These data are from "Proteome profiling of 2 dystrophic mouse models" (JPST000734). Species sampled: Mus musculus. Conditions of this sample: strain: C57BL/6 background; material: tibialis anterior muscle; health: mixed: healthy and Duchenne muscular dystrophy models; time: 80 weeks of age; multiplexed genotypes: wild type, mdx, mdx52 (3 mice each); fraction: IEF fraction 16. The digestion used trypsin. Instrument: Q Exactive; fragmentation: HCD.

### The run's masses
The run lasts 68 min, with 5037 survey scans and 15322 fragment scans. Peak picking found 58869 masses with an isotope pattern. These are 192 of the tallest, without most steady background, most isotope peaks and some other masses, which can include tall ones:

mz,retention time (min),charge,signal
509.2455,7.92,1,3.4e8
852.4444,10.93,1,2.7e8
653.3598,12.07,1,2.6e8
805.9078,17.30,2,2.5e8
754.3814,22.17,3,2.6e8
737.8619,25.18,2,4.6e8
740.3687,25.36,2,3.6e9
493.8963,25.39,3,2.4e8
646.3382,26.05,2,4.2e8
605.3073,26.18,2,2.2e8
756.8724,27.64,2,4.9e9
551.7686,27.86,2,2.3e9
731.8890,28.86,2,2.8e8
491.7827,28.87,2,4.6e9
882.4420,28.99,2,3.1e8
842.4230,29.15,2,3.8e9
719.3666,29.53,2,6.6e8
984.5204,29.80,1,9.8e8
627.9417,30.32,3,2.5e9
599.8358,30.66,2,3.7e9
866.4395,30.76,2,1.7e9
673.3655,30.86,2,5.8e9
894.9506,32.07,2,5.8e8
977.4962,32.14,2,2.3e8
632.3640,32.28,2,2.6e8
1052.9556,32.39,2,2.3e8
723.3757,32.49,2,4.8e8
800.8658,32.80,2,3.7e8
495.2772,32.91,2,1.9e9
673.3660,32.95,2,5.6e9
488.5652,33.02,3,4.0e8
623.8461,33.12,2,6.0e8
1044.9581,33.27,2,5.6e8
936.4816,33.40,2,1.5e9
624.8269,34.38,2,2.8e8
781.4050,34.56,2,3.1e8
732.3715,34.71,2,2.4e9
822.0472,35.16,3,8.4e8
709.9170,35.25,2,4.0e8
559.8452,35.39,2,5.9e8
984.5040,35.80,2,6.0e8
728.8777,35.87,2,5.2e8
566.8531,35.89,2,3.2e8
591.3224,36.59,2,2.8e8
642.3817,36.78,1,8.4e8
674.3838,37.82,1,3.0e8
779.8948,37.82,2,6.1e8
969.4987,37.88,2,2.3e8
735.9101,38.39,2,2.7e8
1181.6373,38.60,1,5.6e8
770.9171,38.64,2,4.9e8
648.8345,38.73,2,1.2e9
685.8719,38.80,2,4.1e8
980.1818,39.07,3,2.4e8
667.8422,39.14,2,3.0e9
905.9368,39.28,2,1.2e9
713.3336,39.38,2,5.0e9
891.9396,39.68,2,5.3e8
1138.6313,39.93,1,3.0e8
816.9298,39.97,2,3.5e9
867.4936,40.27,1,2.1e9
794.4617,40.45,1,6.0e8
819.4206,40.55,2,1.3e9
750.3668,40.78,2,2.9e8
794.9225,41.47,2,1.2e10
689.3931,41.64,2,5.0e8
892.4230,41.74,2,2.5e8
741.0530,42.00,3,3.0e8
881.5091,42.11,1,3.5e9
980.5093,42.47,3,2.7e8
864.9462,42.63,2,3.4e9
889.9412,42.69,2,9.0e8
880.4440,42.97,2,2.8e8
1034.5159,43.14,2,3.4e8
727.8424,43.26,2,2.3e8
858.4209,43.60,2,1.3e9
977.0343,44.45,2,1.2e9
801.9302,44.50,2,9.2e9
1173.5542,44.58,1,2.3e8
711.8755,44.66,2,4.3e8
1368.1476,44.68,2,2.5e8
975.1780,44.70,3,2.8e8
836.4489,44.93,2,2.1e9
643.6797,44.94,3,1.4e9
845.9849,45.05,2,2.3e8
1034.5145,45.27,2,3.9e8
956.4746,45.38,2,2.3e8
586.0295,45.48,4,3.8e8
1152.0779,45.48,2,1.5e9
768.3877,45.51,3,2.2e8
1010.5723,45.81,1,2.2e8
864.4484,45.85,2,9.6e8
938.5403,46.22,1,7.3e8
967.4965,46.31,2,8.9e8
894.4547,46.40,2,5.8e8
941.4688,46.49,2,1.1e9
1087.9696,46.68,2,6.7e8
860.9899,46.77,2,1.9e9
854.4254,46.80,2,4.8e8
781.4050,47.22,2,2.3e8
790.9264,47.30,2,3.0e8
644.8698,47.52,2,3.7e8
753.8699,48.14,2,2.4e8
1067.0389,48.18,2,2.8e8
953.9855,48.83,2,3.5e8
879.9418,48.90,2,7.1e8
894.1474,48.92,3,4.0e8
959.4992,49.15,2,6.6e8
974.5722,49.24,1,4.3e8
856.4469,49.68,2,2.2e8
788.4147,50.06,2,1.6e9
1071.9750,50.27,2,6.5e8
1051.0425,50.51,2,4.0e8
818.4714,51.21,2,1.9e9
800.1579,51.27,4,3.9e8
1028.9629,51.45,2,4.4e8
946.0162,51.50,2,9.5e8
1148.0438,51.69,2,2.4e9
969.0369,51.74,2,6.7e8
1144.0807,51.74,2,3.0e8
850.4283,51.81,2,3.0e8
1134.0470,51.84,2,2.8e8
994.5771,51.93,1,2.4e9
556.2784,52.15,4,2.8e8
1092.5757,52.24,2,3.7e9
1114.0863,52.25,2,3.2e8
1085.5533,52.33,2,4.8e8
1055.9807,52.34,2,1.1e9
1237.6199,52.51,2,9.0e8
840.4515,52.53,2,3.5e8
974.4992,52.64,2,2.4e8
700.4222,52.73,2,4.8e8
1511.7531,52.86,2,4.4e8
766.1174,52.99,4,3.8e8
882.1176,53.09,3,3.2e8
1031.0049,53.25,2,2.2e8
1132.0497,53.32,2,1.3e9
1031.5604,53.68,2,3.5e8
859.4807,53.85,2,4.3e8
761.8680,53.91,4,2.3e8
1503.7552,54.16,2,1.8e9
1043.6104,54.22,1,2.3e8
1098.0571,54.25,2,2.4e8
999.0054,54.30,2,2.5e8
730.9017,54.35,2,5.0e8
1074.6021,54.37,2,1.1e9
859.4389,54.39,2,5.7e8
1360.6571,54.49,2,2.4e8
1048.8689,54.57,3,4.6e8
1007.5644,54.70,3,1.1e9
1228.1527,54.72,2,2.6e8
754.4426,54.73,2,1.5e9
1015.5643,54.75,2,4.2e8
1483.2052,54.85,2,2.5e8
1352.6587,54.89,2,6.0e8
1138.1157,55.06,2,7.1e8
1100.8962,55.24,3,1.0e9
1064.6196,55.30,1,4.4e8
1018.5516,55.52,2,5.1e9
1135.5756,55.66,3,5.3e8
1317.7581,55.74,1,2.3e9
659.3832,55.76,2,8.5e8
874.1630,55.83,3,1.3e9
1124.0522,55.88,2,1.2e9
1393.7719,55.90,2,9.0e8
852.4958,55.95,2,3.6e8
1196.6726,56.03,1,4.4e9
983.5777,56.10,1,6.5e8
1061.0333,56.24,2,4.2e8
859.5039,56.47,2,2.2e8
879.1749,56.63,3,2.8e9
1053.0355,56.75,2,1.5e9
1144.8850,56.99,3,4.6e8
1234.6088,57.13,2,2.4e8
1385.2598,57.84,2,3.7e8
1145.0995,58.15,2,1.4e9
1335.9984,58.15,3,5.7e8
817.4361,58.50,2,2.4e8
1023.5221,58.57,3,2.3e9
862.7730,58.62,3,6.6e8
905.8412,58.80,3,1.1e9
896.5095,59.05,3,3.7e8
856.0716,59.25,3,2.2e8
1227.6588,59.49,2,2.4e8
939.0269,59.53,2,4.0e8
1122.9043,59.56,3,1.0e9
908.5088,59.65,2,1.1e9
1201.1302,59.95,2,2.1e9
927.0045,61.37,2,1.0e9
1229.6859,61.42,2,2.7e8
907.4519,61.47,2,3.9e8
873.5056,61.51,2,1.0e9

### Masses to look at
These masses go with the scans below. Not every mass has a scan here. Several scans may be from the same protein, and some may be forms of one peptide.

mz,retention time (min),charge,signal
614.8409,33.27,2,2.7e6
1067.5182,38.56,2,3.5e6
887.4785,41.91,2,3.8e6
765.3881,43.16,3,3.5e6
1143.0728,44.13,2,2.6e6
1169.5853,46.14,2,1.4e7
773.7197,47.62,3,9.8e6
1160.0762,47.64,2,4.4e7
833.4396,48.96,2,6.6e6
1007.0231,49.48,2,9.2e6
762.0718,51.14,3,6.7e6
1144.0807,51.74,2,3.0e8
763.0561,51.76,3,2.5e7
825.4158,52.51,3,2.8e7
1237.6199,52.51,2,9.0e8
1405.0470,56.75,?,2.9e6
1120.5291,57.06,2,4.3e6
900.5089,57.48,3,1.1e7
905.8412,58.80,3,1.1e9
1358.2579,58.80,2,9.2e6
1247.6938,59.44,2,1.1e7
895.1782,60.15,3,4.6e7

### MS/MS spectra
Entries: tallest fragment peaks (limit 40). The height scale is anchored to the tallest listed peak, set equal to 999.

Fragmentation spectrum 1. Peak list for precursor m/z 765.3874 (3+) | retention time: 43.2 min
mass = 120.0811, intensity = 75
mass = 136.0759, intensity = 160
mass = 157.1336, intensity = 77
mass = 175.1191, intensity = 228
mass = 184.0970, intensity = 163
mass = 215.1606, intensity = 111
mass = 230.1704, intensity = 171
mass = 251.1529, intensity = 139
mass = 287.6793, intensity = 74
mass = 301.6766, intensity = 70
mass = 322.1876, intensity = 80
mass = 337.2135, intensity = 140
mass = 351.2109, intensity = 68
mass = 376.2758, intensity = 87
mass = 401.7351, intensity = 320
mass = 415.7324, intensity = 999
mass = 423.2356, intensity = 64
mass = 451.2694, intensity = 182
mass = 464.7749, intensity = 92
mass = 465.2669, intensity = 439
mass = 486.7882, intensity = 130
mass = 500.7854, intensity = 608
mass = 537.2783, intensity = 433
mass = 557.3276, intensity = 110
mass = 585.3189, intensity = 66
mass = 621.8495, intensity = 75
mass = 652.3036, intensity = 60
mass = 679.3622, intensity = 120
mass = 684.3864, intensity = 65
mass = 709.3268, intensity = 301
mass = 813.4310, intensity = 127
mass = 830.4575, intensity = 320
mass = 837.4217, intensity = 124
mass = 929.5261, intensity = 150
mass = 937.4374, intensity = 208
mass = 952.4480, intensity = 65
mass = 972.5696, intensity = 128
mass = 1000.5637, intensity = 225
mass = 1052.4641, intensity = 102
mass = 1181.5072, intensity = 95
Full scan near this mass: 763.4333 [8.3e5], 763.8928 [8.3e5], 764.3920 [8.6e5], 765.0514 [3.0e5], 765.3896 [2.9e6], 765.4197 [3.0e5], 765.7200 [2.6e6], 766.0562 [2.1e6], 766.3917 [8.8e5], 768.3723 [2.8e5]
Proposed peptides: {"(+229.16)-RDTVEVALEDK(+100.02)GDNTFR": 0.90}
Protein: Filamin-C (Flnc, Q8VHX6)
Peak labels: b5++ 415.7324, b7++ 500.7854, b6++ 465.2669, y4 537.2783, b5 830.4575, y6 709.3268, y1 175.1191, b7 1000.5637, y7 937.4374, tag ion 230.1704, b6 929.5261, b2++ 251.1529, a7 972.5696, b5-NH3 813.4310, b10++ 679.3622, b8++ 557.3276, y8 1052.4641, y9 1181.5072, y2 322.1876, immonium F 120.0811, b9++ 621.8495, b3++ 301.6766, b4++ 351.2109, b3-NH3 585.3189, b4-NH3 684.3864, y3 423.2356, y5 652.3036

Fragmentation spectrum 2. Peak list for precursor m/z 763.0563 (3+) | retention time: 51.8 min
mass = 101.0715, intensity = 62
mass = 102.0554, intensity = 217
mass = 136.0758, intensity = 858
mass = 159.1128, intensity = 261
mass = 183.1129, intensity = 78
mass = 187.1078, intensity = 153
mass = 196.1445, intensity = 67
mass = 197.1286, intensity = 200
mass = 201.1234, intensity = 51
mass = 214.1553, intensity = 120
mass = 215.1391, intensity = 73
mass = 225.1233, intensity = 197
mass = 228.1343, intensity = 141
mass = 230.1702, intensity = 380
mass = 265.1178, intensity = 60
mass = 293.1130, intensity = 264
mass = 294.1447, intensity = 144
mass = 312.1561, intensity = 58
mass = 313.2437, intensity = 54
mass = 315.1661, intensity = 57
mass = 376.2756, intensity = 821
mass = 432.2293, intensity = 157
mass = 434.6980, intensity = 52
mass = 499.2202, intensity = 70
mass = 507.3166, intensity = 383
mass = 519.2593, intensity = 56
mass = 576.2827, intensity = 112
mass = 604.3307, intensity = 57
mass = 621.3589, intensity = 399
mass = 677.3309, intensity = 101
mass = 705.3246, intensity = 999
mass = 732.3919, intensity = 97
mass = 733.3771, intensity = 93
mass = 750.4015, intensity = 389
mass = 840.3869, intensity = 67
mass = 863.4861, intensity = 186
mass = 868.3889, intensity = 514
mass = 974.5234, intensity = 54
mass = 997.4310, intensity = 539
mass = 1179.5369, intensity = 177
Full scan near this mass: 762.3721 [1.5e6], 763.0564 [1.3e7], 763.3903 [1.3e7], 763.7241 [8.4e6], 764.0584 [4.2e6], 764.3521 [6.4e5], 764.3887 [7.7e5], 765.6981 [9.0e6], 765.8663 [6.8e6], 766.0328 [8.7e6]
Proposed peptides: {"(+229.16)-SDSGEYELSVQIENMK(+229.16)": 0.99}
Protein: Myosin-binding protein C, fast-type (Mybpc2, Q5XKE0)
Peak labels: b5 705.3246, immonium Y 136.0758, y1 376.2756, b7 997.4310, b6 868.3889, y3 621.3589, y4 750.4015, y2 507.3166, tag ion 230.1702, int EY 293.1130, int SV-CO 159.1128, immonium E 102.0554, y5 863.4861, b9-H2O 1179.5369, b2 432.2293, int SV 187.1078, int VQ 228.1343, b4 576.2827, a5 677.3309, y4-H2O 732.3919, y4-NH3 733.3771, int LS-H2O 183.1129, immonium Q 101.0715, int EY-CO 265.1178, y3-NH3 604.3307, int SVQ 315.1661, b3 519.2593, y6-NH3 974.5234, int LS 201.1234

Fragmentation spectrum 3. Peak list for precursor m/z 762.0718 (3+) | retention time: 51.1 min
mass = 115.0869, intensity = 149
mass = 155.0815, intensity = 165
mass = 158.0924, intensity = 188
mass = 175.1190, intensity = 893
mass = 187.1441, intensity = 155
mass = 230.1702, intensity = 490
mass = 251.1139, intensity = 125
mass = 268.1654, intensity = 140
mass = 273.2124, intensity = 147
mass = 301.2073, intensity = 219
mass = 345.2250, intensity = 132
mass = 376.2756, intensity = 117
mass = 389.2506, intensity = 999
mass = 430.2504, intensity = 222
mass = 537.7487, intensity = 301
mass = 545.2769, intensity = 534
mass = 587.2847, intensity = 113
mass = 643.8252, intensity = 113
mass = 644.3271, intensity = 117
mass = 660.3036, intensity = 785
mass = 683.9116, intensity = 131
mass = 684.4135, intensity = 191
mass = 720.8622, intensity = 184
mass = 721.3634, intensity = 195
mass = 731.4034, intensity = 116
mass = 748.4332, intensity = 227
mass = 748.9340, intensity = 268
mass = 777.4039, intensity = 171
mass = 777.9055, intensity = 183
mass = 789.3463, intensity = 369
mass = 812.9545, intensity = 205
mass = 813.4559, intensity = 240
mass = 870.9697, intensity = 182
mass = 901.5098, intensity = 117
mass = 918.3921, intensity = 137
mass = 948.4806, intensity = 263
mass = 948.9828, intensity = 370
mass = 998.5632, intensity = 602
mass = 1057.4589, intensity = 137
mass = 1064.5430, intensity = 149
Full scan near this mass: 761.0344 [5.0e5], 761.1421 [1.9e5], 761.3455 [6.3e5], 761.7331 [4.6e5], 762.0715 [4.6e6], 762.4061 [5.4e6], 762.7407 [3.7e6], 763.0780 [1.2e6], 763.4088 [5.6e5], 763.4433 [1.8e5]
Proposed peptides: {"(+229.16)-AEDDEERVLPGILNDTLR": 0.99}
Protein: Kelch-like protein 40 (Klhl40, Q9D783)
Peak labels: y3 389.2506, y1 175.1190, b4 660.3036, y9 998.5632, b3 545.2769, tag ion 230.1702, b15++ isotope 948.9828, b5 789.3463, b7++ 537.7487, y13++ isotope 748.9340, b15++ 948.4806, y14++ isotope 813.4559, y13++ 748.4332, b2 430.2504, b1 301.2073, y14++ 812.9545, b11++ isotope 721.3634, y12++ isotope 684.4135, y1-NH3 158.0924, b11++ 720.8622, b12++ isotope 777.9055, b12++ 777.4039, int PG 155.0815, a1 273.2124, int LPG 268.1654, b7-NH3 1057.4589, b6 918.3921, y12++ 683.9116, b9++ isotope 644.3271, y8 901.5098, y6 731.4034, b9++ 643.8252, b8++ 587.2847

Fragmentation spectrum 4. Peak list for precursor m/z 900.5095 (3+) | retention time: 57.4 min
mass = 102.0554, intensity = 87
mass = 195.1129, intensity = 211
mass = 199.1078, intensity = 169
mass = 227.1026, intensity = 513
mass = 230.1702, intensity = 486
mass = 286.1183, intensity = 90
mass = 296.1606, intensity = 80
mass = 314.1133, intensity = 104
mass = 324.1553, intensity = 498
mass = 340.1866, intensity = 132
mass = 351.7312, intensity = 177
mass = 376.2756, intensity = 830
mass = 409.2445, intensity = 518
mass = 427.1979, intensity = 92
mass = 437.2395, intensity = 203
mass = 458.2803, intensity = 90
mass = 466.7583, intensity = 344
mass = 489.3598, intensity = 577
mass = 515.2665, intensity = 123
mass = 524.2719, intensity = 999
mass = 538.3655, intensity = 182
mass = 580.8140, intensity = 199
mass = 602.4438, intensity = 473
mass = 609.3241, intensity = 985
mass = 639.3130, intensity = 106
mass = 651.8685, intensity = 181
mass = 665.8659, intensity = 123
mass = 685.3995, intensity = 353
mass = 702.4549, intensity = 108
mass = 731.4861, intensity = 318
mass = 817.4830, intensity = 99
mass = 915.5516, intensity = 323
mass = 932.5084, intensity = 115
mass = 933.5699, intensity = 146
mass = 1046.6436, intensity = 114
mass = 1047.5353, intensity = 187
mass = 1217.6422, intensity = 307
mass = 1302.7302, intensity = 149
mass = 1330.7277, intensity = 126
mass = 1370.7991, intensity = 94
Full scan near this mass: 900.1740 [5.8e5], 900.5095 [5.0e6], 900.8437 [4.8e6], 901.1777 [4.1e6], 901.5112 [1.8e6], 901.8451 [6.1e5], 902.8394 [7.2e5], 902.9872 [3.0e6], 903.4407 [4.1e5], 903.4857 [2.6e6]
Proposed peptides: {"(+229.16)-K(+229.16)DDDDLGIPPEIW(+15.99)ELLK(+229.16)": 0.75}
Protein: Myosin-binding protein C, fast-type (Mybpc2, Q5XKE0), if the peptide is right
Peak labels: b5++ 524.2719, b7++ 609.3241, y1 376.2756, y2 489.3598, b3++ 409.2445, int PE 227.1026, int PPE 324.1553, tag ion 230.1702, y3 602.4438, y9++ 685.3995, b4++ 466.7583, y5-H2O 915.5516, y4 731.4861, b7 1217.6422, int PP 195.1129, int IPPE 437.2395, b6++ 580.8140, b5 1047.5353, b2++ 351.7312, int PE-CO 199.1078, a8 1302.7302, int PEI 340.1866, b8 1330.7277, b5-H2O++ 515.2665, b8++ 665.8659, b4 932.5084, y6 1046.6436, b2 702.4549, int PPEIW(+15.99) 639.3130, b3 817.4830, y5-H2O++ 458.2803, immonium E 102.0554

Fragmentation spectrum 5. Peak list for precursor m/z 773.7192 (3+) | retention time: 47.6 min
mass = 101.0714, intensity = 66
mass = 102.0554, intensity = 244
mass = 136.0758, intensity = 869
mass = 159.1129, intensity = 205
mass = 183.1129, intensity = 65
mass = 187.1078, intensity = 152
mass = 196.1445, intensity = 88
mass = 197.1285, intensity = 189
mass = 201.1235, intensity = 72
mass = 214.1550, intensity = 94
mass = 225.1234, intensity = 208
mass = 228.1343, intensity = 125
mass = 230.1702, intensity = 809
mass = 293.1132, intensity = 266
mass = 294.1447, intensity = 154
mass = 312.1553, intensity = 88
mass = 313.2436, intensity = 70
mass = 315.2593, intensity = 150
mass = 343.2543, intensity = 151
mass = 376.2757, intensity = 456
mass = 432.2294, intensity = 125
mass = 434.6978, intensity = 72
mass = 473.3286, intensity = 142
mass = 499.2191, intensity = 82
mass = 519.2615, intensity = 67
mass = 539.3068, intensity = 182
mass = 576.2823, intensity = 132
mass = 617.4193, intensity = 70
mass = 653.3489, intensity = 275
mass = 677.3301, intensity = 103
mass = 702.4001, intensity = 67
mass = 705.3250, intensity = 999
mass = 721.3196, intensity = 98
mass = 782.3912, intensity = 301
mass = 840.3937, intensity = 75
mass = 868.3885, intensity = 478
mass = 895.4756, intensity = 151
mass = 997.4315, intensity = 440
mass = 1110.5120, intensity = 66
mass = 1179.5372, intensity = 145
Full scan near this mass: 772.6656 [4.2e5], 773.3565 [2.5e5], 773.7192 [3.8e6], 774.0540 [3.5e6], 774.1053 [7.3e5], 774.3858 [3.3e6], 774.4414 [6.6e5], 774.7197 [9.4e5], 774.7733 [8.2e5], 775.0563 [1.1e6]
Relative to scan 2, this peptide measures about 31.99 Da heavier. Recurring here: scan 2's b2, b3, b4, b5, b6, b7 and y1. Moved by the same mass: that scan's y2 to 539.3068, y3 to 653.3489, y4 to 782.3912, y5 to 895.4756.
Proposed peptides: {"(+229.16)-SDSGEYELSVQIENM(+31.99)K(+229.16)": 0.90}
Protein: Myosin-binding protein C, fast-type (Mybpc2, Q5XKE0)
Peak labels: b5 705.3250, immonium Y 136.0758, tag ion 230.1702, b6 868.3885, y1 376.2757, b7 997.4315, y4 782.3912, y3 653.3489, int EY 293.1132, immonium E 102.0554, int SV-CO 159.1129, y2 539.3068, int SV 187.1078, y5 895.4756, b9-H2O 1179.5372, b4 576.2823, b2 432.2294, int VQ 228.1343, a5 677.3301, a6 840.3937, int LS 201.1235, b3 519.2615, immonium Q 101.0714, b8 1110.5120, int LS-H2O 183.1129

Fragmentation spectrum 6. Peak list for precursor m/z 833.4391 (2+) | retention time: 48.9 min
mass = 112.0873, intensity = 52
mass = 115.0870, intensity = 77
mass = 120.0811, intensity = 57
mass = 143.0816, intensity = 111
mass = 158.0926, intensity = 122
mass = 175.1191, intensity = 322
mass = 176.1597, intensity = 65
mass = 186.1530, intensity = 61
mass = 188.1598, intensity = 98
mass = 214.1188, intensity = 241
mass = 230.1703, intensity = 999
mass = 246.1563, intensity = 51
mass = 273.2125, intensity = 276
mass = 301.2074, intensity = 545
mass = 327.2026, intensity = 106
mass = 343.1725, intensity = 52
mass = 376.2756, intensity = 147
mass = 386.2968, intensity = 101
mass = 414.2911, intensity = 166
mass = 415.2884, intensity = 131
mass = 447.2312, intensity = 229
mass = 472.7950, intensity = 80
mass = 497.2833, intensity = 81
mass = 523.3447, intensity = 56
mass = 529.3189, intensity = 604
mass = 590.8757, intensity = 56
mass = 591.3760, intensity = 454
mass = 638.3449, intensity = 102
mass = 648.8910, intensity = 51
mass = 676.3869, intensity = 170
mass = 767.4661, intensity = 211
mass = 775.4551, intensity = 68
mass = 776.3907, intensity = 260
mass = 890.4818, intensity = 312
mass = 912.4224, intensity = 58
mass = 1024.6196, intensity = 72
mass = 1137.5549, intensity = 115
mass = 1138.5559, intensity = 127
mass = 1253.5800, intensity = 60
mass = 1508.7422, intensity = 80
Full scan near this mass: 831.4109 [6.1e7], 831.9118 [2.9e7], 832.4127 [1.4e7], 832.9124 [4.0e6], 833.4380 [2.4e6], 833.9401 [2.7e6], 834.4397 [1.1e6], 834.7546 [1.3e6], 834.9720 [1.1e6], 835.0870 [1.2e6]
Proposed peptides: {"(+229.16)-AIDFVDVTESNAR": 0.99}
Protein: Glutamine amidotransferase-like class 1 domain-containing protein 1 (Gatd1, Q8BFQ8)
Peak labels: tag ion 230.1703, b3 529.3189, b1 301.2074, y1 175.1191, b6 890.4818, a1 273.2125, y7 776.3907, y4 447.2312, b4 676.3869, b2 414.2911, y10 isotope 1138.5559, y1-NH3 158.0926, y10 1137.5549, a2 386.2968, b5 775.4551, immonium F 120.0811, immonium R-NH3 112.0873, y3-NH3 343.1725, y2 246.1563

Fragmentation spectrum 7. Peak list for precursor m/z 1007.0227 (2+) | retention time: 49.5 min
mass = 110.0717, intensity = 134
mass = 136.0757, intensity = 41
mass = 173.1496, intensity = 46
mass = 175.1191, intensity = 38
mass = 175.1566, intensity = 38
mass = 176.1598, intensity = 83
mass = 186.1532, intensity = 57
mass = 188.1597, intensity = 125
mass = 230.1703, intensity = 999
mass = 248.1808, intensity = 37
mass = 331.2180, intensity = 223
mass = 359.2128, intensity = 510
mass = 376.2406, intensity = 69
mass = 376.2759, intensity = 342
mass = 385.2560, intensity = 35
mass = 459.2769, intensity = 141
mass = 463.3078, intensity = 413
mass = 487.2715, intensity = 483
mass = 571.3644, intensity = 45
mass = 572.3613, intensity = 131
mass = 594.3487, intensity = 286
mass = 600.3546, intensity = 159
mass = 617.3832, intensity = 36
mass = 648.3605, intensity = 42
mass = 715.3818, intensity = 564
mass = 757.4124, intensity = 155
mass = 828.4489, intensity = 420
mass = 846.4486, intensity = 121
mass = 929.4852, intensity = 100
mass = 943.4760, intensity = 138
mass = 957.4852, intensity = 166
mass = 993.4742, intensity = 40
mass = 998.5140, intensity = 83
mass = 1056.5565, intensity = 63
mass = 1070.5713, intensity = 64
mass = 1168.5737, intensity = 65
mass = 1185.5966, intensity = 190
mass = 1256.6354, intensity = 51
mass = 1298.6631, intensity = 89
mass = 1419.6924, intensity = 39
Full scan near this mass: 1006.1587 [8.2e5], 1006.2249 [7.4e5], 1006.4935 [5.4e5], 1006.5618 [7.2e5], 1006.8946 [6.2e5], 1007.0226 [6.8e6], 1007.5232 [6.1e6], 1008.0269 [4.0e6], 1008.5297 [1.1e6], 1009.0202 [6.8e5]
Proposed peptides: {"(+229.16)-EQLDNQLDAYMSK(+229.16)": 0.99}
Protein: Chromatin target of PRMT1 protein (Chtop, Q9CY57)
Peak labels: tag ion 230.1703, b4 715.3818, b1 359.2128, b2 487.2715, y5 828.4489, y2 463.3078, y1 376.2759, y3 594.3487, a1 331.2180, b8 1185.5966, b6 957.4852, b3 600.3546, y4 757.4124, a2 459.2769, y6 943.4760, a3 572.3613, a6 929.4852, y9 1298.6631, prec-NH3++ 998.5140, b8-NH3 1168.5737, b7 1070.5713, y7 1056.5565, b9 1256.6354, immonium Y 136.0757, b10 1419.6924

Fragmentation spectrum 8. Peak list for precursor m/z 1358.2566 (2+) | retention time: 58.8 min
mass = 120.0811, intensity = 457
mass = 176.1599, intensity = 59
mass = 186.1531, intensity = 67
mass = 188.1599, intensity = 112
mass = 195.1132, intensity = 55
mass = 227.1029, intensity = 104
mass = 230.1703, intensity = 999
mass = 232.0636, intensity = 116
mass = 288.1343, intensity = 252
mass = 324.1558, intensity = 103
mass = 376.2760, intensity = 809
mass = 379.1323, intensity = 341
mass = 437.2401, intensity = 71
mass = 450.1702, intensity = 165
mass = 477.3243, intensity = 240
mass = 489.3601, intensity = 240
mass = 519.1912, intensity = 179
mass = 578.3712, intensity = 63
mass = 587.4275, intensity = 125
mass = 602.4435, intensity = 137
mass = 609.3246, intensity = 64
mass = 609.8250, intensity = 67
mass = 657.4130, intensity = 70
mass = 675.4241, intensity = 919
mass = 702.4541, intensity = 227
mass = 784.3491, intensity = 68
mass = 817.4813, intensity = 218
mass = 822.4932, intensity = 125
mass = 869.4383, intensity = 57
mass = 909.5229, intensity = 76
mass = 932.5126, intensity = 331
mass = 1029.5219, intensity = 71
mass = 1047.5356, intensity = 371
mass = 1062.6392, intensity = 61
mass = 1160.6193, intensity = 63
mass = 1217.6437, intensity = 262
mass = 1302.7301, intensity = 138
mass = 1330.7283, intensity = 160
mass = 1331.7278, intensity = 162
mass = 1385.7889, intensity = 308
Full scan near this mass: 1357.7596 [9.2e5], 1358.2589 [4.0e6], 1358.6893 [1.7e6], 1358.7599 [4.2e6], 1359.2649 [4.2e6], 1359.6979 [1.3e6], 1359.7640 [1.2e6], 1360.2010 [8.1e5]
Proposed peptides: {"(+229.16)-K(+229.16)DDDDLGIPPEIW(+31.99)ELLK(+229.16)": 0.85}
Protein: Myosin-binding protein C, fast-type (Mybpc2, Q5XKE0)
Peak labels: tag ion 230.1703, y1 376.2760, b5 1047.5356, b4 932.5126, y9 1385.7889, b7 1217.6437, y2 489.3601, b2 702.4541, b3 817.4813, b8 isotope 1331.7278, b8 1330.7283, a8 1302.7301, y3 602.4435, b1 587.4275, int PPE 324.1558, b5-H2O 1029.5219, int IPPE 437.2401, int PPEIW(+31.99)E 784.3491, b6 1160.6193, y6 1062.6392

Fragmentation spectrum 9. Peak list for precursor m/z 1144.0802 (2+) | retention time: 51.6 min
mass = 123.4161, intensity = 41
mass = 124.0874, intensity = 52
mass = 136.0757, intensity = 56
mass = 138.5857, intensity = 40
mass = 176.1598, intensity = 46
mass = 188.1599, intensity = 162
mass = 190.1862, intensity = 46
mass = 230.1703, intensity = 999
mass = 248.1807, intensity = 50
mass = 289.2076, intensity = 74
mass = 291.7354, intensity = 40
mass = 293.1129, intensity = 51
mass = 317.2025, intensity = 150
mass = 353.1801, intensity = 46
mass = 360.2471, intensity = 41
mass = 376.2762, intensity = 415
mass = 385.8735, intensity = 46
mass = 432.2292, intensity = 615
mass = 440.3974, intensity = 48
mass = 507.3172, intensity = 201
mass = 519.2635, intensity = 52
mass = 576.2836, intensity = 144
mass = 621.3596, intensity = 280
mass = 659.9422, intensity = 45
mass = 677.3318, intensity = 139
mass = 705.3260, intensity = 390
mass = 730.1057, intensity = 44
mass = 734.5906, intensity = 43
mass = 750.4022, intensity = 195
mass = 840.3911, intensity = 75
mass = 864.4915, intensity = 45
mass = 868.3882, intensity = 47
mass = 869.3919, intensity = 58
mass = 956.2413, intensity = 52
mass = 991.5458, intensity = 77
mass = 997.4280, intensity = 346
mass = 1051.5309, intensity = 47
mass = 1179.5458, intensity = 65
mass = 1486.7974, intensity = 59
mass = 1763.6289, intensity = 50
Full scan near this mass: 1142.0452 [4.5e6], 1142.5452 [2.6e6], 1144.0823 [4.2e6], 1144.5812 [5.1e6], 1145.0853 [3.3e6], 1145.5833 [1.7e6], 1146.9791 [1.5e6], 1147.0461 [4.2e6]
Same neutral mass as scan 2, at another charge and at about the same time. The peaks in common include that scan's b4, b5, b6, b7, y1, y2, y3 and y4.
Proposed peptides: {"(+229.16)-SDSGEYELSVQIENMK(+229.16)": 0.99}
Protein: Myosin-binding protein C, fast-type (Mybpc2, Q5XKE0)
Peak labels: tag ion 230.1703, b2 432.2292, y1 376.2762, b5 705.3260, b7 997.4280, y3 621.3596, y2 507.3172, y4 750.4022, b1 317.2025, b4 576.2836, a5 677.3318, y6 991.5458, a6 840.3911, a1 289.2076, b9-H2O 1179.5458, immonium Y 136.0757, b3 519.2635, int EY 293.1129, b6 868.3882

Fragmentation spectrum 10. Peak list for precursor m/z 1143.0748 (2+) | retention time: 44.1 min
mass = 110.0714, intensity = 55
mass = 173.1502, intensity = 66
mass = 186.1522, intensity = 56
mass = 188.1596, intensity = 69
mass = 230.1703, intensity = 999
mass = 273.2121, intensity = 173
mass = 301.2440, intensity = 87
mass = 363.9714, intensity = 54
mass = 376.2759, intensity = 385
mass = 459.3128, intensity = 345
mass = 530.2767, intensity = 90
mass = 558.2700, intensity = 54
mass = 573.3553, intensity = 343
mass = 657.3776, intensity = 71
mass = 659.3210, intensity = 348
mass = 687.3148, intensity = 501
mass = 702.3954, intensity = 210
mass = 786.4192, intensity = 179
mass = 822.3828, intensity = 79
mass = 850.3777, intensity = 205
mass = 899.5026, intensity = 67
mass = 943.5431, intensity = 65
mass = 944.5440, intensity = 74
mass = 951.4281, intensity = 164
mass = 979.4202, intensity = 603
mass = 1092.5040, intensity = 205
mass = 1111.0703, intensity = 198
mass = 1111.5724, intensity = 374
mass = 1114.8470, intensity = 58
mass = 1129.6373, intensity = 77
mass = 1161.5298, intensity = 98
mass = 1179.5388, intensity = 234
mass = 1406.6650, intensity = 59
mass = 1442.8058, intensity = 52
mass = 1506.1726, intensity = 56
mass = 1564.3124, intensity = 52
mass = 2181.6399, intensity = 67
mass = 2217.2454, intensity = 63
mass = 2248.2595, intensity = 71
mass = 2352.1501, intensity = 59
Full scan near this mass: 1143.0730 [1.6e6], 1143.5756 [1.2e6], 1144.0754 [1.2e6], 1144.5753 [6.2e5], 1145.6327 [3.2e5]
Proposed peptides: {"(+229.16)-SD(-18.01)SGEYELSVQIENM(+15.99)K(+229.16)": 0.50, "(+229.16)-S(-18.01)DSGEYELSVQIENM(+15.99)K(+229.16)": 0.20, "(+229.16)-SDS(-18.01)GEYELSVQIENM(+15.99)K(+229.16)": 0.15}
The peaks do not settle the modification site.
Protein: Myosin-binding protein C, fast-type (Mybpc2, Q5XKE0)
Peak labels (first sequence): tag ion 230.1703, b7 979.4202, b5 687.3148, y1 376.2759, prec-CH4SO++ isotope 1111.5724, a5 659.3210, y2-CH4SO 459.3128, y3-CH4SO 573.3553, b9 1179.5388, y4-CH4SO 702.3954, b6 850.3777, b8 1092.5040, prec-CH4SO++ 1111.0703, a7 951.4281, b9-H2O 1161.5298, a4 530.2767, a6 822.3828, y8-CH4SO 1129.6373, y6-CH4SO isotope 944.5440, y6-CH4SO 943.5431, b11 1406.6650, b4 558.2700

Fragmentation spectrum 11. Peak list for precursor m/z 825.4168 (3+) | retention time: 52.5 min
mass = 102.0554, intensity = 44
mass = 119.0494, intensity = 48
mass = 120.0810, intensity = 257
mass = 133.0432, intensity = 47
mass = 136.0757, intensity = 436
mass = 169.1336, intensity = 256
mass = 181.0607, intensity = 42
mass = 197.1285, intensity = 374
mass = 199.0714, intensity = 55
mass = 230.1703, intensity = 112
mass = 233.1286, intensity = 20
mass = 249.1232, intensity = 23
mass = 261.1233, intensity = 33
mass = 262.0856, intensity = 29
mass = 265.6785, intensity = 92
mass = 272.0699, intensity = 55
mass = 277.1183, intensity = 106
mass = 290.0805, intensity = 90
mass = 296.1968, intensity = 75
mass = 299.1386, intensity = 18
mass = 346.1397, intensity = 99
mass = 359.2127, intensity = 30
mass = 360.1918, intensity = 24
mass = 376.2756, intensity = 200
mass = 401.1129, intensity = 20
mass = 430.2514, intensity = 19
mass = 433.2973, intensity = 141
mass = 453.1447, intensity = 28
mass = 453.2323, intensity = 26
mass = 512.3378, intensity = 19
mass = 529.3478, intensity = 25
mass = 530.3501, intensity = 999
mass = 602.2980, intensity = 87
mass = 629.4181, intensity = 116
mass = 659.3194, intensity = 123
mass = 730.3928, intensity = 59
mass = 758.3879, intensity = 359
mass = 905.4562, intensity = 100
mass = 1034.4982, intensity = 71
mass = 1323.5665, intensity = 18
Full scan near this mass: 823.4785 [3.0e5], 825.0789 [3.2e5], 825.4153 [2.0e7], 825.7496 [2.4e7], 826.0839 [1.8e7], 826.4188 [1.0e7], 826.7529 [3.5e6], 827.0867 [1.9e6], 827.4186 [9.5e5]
Proposed peptides: {"(+229.16)-EAGDGVFEC(+57.02)EYYPVVPGK(+229.16)": 0.99}
Protein: Filamin-C (Flnc, Q8VHX6)
Peak labels: y3 530.3501, immonium Y 136.0757, int PV 197.1285, b6 758.3879, immonium F 120.0810, int PV-CO 169.1336, y1 376.2756, y2 433.2973, b5 659.3194, y4 629.4181, tag ion 230.1703, int FE 277.1183, b7 905.4562, y3++ 265.6785, int EC(+57.02) 290.0805, b4 602.2980, int PVV 296.1968, b8 1034.4982, a6 730.3928, int EC(+57.02)-H2O 272.0699, immonium C(cam) 133.0432, immonium E 102.0554, int YP 261.1233, b1 359.2127, int EC(+57.02)-CO 262.0856, int C(+57.02)EY 453.1447, int YPV 360.1918, int FE-CO 249.1232, int YP-CO 233.1286, y3-H2O 512.3378, b2 430.2514, b10 1323.5665

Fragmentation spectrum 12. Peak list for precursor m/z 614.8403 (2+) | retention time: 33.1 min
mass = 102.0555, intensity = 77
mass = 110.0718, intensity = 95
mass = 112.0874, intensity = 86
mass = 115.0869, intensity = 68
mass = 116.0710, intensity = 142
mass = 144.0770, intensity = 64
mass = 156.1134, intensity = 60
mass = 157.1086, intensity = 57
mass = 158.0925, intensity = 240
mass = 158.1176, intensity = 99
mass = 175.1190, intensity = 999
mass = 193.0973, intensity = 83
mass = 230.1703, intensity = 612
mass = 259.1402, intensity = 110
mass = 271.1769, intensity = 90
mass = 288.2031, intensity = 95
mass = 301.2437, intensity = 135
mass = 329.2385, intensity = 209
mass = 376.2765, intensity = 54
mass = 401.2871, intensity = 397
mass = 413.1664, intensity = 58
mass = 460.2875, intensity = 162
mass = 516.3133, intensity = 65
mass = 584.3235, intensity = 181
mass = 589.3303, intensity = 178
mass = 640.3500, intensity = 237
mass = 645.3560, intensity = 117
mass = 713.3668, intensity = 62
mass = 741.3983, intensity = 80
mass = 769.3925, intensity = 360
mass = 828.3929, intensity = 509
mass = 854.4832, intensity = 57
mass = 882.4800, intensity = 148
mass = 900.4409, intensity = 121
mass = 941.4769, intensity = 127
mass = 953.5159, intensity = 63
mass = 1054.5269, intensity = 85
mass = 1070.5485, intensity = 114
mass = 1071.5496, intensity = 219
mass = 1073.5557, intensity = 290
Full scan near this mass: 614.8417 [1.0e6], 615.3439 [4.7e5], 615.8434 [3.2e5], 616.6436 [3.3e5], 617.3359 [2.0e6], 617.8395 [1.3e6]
Proposed peptides: {"(+229.16)-VVD(-18.01)DELATR": 0.45, "(+229.16)-VVDD(-18.01)ELATR": 0.45}
The peaks do not settle the modification site.
Protein: Pyruvate dehydrogenase protein X component, mitochondrial (Pdhx, Q8BKZ9)
Peak labels (first sequence): y1 175.1190, tag ion 230.1703, b5 769.3925, y1-NH3 158.0925, b4 640.3500, b1 329.2385, y5 589.3303, y4 460.2875, b6 882.4800, a1 301.2437, y8 900.4409, y2-NH3 259.1402, immonium R-NH3 112.0874, a5 741.3983, immonium E 102.0555, b7 953.5159, y1-H2O 157.1086, a6 854.4832

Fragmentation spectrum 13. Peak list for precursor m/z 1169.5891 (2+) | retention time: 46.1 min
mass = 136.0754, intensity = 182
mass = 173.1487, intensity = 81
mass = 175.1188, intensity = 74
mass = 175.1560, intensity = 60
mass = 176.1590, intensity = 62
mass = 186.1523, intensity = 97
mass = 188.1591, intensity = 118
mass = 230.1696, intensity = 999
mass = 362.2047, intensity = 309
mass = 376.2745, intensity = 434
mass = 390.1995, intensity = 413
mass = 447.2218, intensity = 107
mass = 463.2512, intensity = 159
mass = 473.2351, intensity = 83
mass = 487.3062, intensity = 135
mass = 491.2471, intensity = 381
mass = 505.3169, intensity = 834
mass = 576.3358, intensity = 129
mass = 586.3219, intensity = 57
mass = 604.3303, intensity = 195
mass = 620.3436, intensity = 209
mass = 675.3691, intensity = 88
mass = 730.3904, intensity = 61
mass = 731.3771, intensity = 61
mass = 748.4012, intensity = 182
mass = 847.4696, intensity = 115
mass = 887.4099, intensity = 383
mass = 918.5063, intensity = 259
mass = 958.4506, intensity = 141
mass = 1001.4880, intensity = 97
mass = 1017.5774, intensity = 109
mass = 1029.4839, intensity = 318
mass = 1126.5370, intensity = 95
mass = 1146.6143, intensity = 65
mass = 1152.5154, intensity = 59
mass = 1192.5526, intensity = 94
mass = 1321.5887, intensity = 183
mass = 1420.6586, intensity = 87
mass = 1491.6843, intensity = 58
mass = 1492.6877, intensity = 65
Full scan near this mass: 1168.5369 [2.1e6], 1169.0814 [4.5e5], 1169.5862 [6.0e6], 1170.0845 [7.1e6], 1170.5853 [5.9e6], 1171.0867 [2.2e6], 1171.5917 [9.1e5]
Proposed peptides: {"(+229.16)-C(+57.02)TLADD(-18.01)AAYEVAVQDEK(+229.16)": 0.45, "(+229.16)-C(+57.02)TLAD(-18.01)DAAYEVAVQDEK(+229.16)": 0.45}
The peaks do not settle the modification site.
Protein: Myosin-binding protein C, fast-type (Mybpc2, Q5XKE0)
Peak labels (first sequence): tag ion 230.1696, y2 505.3169, y1 376.2745, b1 390.1995, b6 887.4099, b2 491.2471, b8 1029.4839, a1 362.2047, y6 918.5063, y3 620.3436, b3 604.3303, b10 1321.5887, immonium Y 136.0754, y4 748.4012, a2 463.2512, b7 958.4506, y2-H2O 487.3062, a3 576.3358, y5 847.4696, y7 1017.5774, a8 1001.4880, b9 1192.5526, b4 675.3691, b11 1420.6586, b2-H2O 473.2351, y8 1146.6143, b12 isotope 1492.6877, y4-NH3 731.3771, y4-H2O 730.3904, b12 1491.6843, b3-H2O 586.3219

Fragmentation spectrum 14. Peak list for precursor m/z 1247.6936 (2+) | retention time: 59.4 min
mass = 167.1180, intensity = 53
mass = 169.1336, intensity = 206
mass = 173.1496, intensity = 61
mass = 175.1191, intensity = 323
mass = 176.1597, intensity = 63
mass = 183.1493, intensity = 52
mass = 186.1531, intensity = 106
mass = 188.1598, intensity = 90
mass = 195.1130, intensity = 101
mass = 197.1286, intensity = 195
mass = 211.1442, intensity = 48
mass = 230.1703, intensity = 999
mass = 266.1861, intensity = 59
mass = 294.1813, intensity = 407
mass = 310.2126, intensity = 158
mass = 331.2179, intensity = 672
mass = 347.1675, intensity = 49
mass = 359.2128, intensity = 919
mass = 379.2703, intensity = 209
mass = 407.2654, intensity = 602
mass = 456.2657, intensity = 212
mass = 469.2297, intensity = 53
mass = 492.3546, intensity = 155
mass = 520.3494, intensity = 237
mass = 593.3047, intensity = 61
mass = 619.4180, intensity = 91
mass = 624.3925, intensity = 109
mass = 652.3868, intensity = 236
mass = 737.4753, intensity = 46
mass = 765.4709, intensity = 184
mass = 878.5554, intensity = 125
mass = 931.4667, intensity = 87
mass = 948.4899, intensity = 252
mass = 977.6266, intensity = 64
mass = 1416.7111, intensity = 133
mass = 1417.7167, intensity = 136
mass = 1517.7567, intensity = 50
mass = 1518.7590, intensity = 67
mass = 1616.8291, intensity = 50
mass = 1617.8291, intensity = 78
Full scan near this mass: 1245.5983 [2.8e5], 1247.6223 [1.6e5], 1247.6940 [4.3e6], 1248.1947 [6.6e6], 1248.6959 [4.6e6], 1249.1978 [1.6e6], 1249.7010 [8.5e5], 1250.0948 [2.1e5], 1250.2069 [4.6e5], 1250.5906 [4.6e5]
Proposed peptides: {"(+229.16)-EPPVLIVTPLE(+14.02)DQQVFVGDR": 0.70, "(+229.16)-EPPVLIVTPLED(+14.02)QQVFVGDR": 0.15}
The peaks do not settle the modification site.
Protein: Myosin-binding protein C, fast-type (Mybpc2, Q5XKE0)
Peak labels (first sequence): tag ion 230.1703, b1 359.2128, a1 331.2179, int PPVL 407.2654, int PPV 294.1813, y1 175.1191, y8 948.4899, int PPVLI 520.3494, b4 652.3868, b2 456.2657, int PV-CO 169.1336, int PV 197.1286, b5 765.4709, int PVL 310.2126, y12 isotope 1417.7167, y12 1416.7111, b6 878.5554, a4 624.3925, int PP 195.1130, int PPVLIV 619.4180, y8-NH3 931.4667, y14 isotope 1617.8291, y13 isotope 1518.7590, b7 977.6266, y5 593.3047, int PLE(+14.02)D 469.2297, int PP-CO 167.1180, int PL-CO 183.1493, y13 1517.7567, y14 1616.8291, y3 347.1675, int PL 211.1442, a5 737.4753

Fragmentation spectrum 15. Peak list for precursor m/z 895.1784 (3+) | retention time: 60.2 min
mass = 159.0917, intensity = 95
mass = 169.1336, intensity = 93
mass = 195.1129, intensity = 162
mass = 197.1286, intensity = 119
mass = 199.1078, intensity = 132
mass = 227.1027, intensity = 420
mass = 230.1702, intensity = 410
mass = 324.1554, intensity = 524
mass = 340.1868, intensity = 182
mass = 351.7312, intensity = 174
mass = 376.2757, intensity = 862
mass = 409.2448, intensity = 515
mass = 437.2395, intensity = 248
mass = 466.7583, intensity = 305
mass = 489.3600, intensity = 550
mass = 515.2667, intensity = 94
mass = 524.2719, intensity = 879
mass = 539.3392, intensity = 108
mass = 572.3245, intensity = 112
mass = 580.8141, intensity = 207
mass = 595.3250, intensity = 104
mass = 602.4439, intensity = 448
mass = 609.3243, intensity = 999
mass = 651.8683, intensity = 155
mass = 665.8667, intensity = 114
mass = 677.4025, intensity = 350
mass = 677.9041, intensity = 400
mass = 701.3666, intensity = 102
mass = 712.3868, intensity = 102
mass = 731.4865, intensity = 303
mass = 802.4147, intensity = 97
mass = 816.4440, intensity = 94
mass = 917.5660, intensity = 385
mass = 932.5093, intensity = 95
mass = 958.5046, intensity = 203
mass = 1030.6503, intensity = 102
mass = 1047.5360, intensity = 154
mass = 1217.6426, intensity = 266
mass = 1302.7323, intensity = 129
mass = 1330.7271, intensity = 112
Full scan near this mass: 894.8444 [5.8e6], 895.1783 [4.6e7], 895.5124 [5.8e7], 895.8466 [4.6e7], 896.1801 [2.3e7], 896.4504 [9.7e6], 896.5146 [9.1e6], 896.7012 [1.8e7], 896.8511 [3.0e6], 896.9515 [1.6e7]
Compared with scan 8, this peptide measures about 31.99 Da lighter. Recurring here: scan 8's b4, b5, b7, b8, y1, y2 and y3. Shifted by that mass: scan 8's y6 to 1030.6503.
Proposed peptides: {"(+229.16)-K(+229.16)DDDDLGIPPEIWELLK(+229.16)": 0.99}
Protein: Myosin-binding protein C, fast-type (Mybpc2, Q5XKE0)
Peak labels: b7++ 609.3243, b5++ 524.2719, y1 376.2757, y2 489.3600, int PPE 324.1554, b3++ 409.2448, y3 602.4439, int PE 227.1027, tag ion 230.1702, y9++ isotope 677.9041, y5 917.5660, y9++ 677.4025, b4++ 466.7583, y4 731.4865, b7 1217.6426, int IPPE 437.2395, b6++ 580.8141, int PEI 340.1868, b2++ 351.7312, int PP 195.1129, b5 1047.5360, int PE-CO 199.1078, a8 1302.7323, b8++ 665.8667, b8 1330.7271, y6 1030.6503, b4 932.5093, immonium W 159.0917, b5-H2O++ 515.2667

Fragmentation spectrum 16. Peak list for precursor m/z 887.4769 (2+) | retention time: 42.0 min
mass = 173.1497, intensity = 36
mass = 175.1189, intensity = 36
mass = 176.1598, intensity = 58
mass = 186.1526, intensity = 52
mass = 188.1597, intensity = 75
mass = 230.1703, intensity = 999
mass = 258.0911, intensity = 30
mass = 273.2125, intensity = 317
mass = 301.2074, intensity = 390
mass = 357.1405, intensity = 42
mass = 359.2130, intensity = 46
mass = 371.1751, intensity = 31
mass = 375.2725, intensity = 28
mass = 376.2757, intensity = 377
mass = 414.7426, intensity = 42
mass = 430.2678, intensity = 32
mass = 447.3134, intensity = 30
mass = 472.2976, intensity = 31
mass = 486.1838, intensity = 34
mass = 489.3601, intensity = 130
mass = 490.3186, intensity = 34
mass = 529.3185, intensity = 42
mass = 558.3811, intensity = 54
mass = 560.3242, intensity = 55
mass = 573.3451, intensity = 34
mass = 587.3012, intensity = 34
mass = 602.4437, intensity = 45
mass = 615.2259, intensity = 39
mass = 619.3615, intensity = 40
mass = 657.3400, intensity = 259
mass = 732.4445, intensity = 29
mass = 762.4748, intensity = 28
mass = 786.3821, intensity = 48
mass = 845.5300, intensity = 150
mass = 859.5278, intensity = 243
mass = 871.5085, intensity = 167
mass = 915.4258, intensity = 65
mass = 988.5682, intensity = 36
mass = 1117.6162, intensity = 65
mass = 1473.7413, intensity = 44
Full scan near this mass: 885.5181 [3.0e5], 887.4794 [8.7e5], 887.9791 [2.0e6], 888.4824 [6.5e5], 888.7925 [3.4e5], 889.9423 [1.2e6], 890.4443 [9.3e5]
Proposed peptides: {"(+229.16)-APSGN(+0.98)EEPC(+57.02)LLK(+229.16)": 0.95}
Protein: Filamin-C (Flnc, Q8VHX6)
Peak labels: tag ion 230.1703, b1 301.2074, y1 376.2757, a1 273.2125, b5 657.3400, y5 859.5278, y2 489.3601, y7 1117.6162, b7 915.4258, b6 786.3821, y3 602.4437, y11 1473.7413, int PSGN(+0.98) 357.1405, int PSGN(+0.98)EE 615.2259, y6 988.5682, int PSGN(+0.98)E 486.1838, int PC(+57.02)L 371.1751, int PC(+57.02) 258.0911, y4 762.4748

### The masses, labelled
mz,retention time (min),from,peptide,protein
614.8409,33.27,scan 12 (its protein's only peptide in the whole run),(+229.16)-VVD(-18.01)DELATR (site uncertain),Pdhx (rests on one peptide)
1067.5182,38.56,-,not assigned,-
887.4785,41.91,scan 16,(+229.16)-APSGN(+0.98)EEPC(+57.02)LLK(+229.16),Flnc
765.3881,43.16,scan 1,(+229.16)-RDTVEVALEDK(+100.02)GDNTFR,Flnc
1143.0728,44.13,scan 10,(+229.16)-SD(-18.01)SGEYELSVQIENM(+15.99)K(+229.16) (site uncertain),Mybpc2
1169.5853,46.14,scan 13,(+229.16)-C(+57.02)TLADD(-18.01)AAYEVAVQDEK(+229.16) (site uncertain),Mybpc2
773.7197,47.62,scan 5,(+229.16)-SDSGEYELSVQIENM(+31.99)K(+229.16),Mybpc2
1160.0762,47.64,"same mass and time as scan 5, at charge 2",(+229.16)-SDSGEYELSVQIENM(+31.99)K(+229.16),Mybpc2
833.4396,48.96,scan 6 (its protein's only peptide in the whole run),(+229.16)-AIDFVDVTESNAR,Gatd1 (rests on one peptide)
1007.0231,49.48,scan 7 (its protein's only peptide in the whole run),(+229.16)-EQLDNQLDAYMSK(+229.16),Chtop (rests on one peptide)
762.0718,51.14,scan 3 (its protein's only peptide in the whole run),(+229.16)-AEDDEERVLPGILNDTLR,Klhl40 (rests on one peptide)
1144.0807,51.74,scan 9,(+229.16)-SDSGEYELSVQIENMK(+229.16),Mybpc2
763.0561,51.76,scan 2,(+229.16)-SDSGEYELSVQIENMK(+229.16),Mybpc2
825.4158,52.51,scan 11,(+229.16)-EAGDGVFEC(+57.02)EYYPVVPGK(+229.16),Flnc
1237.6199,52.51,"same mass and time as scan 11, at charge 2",(+229.16)-EAGDGVFEC(+57.02)EYYPVVPGK(+229.16),Flnc
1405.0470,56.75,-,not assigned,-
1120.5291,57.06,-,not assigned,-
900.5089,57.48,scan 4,(+229.16)-K(+229.16)DDDDLGIPPEIW(+15.99)ELLK(+229.16) (uncertain),"Mybpc2, if the peptide is right"
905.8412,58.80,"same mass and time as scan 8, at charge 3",(+229.16)-K(+229.16)DDDDLGIPPEIW(+31.99)ELLK(+229.16),Mybpc2
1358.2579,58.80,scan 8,(+229.16)-K(+229.16)DDDDLGIPPEIW(+31.99)ELLK(+229.16),Mybpc2
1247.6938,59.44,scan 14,(+229.16)-EPPVLIVTPLE(+14.02)DQQVFVGDR (site uncertain),Mybpc2
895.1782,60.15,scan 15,(+229.16)-K(+229.16)DDDDLGIPPEIWELLK(+229.16),Mybpc2

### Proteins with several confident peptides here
- Scans 1, 11 and 16: 3 peptides of Filamin-C (Flnc, Q8VHX6). These scans cover residues 422-438, 528-545 and 1984-1995 of its 2726 residues.
- Scans 2, 5, 8, 9, 10, 13, 14 and 15: 4 peptides of Myosin-binding protein C, fast-type (Mybpc2, Q5XKE0). These scans cover residues 198-214, 313-329, 338-357 and 900-915 of its 1136 residues. Scan 4 may belong here too.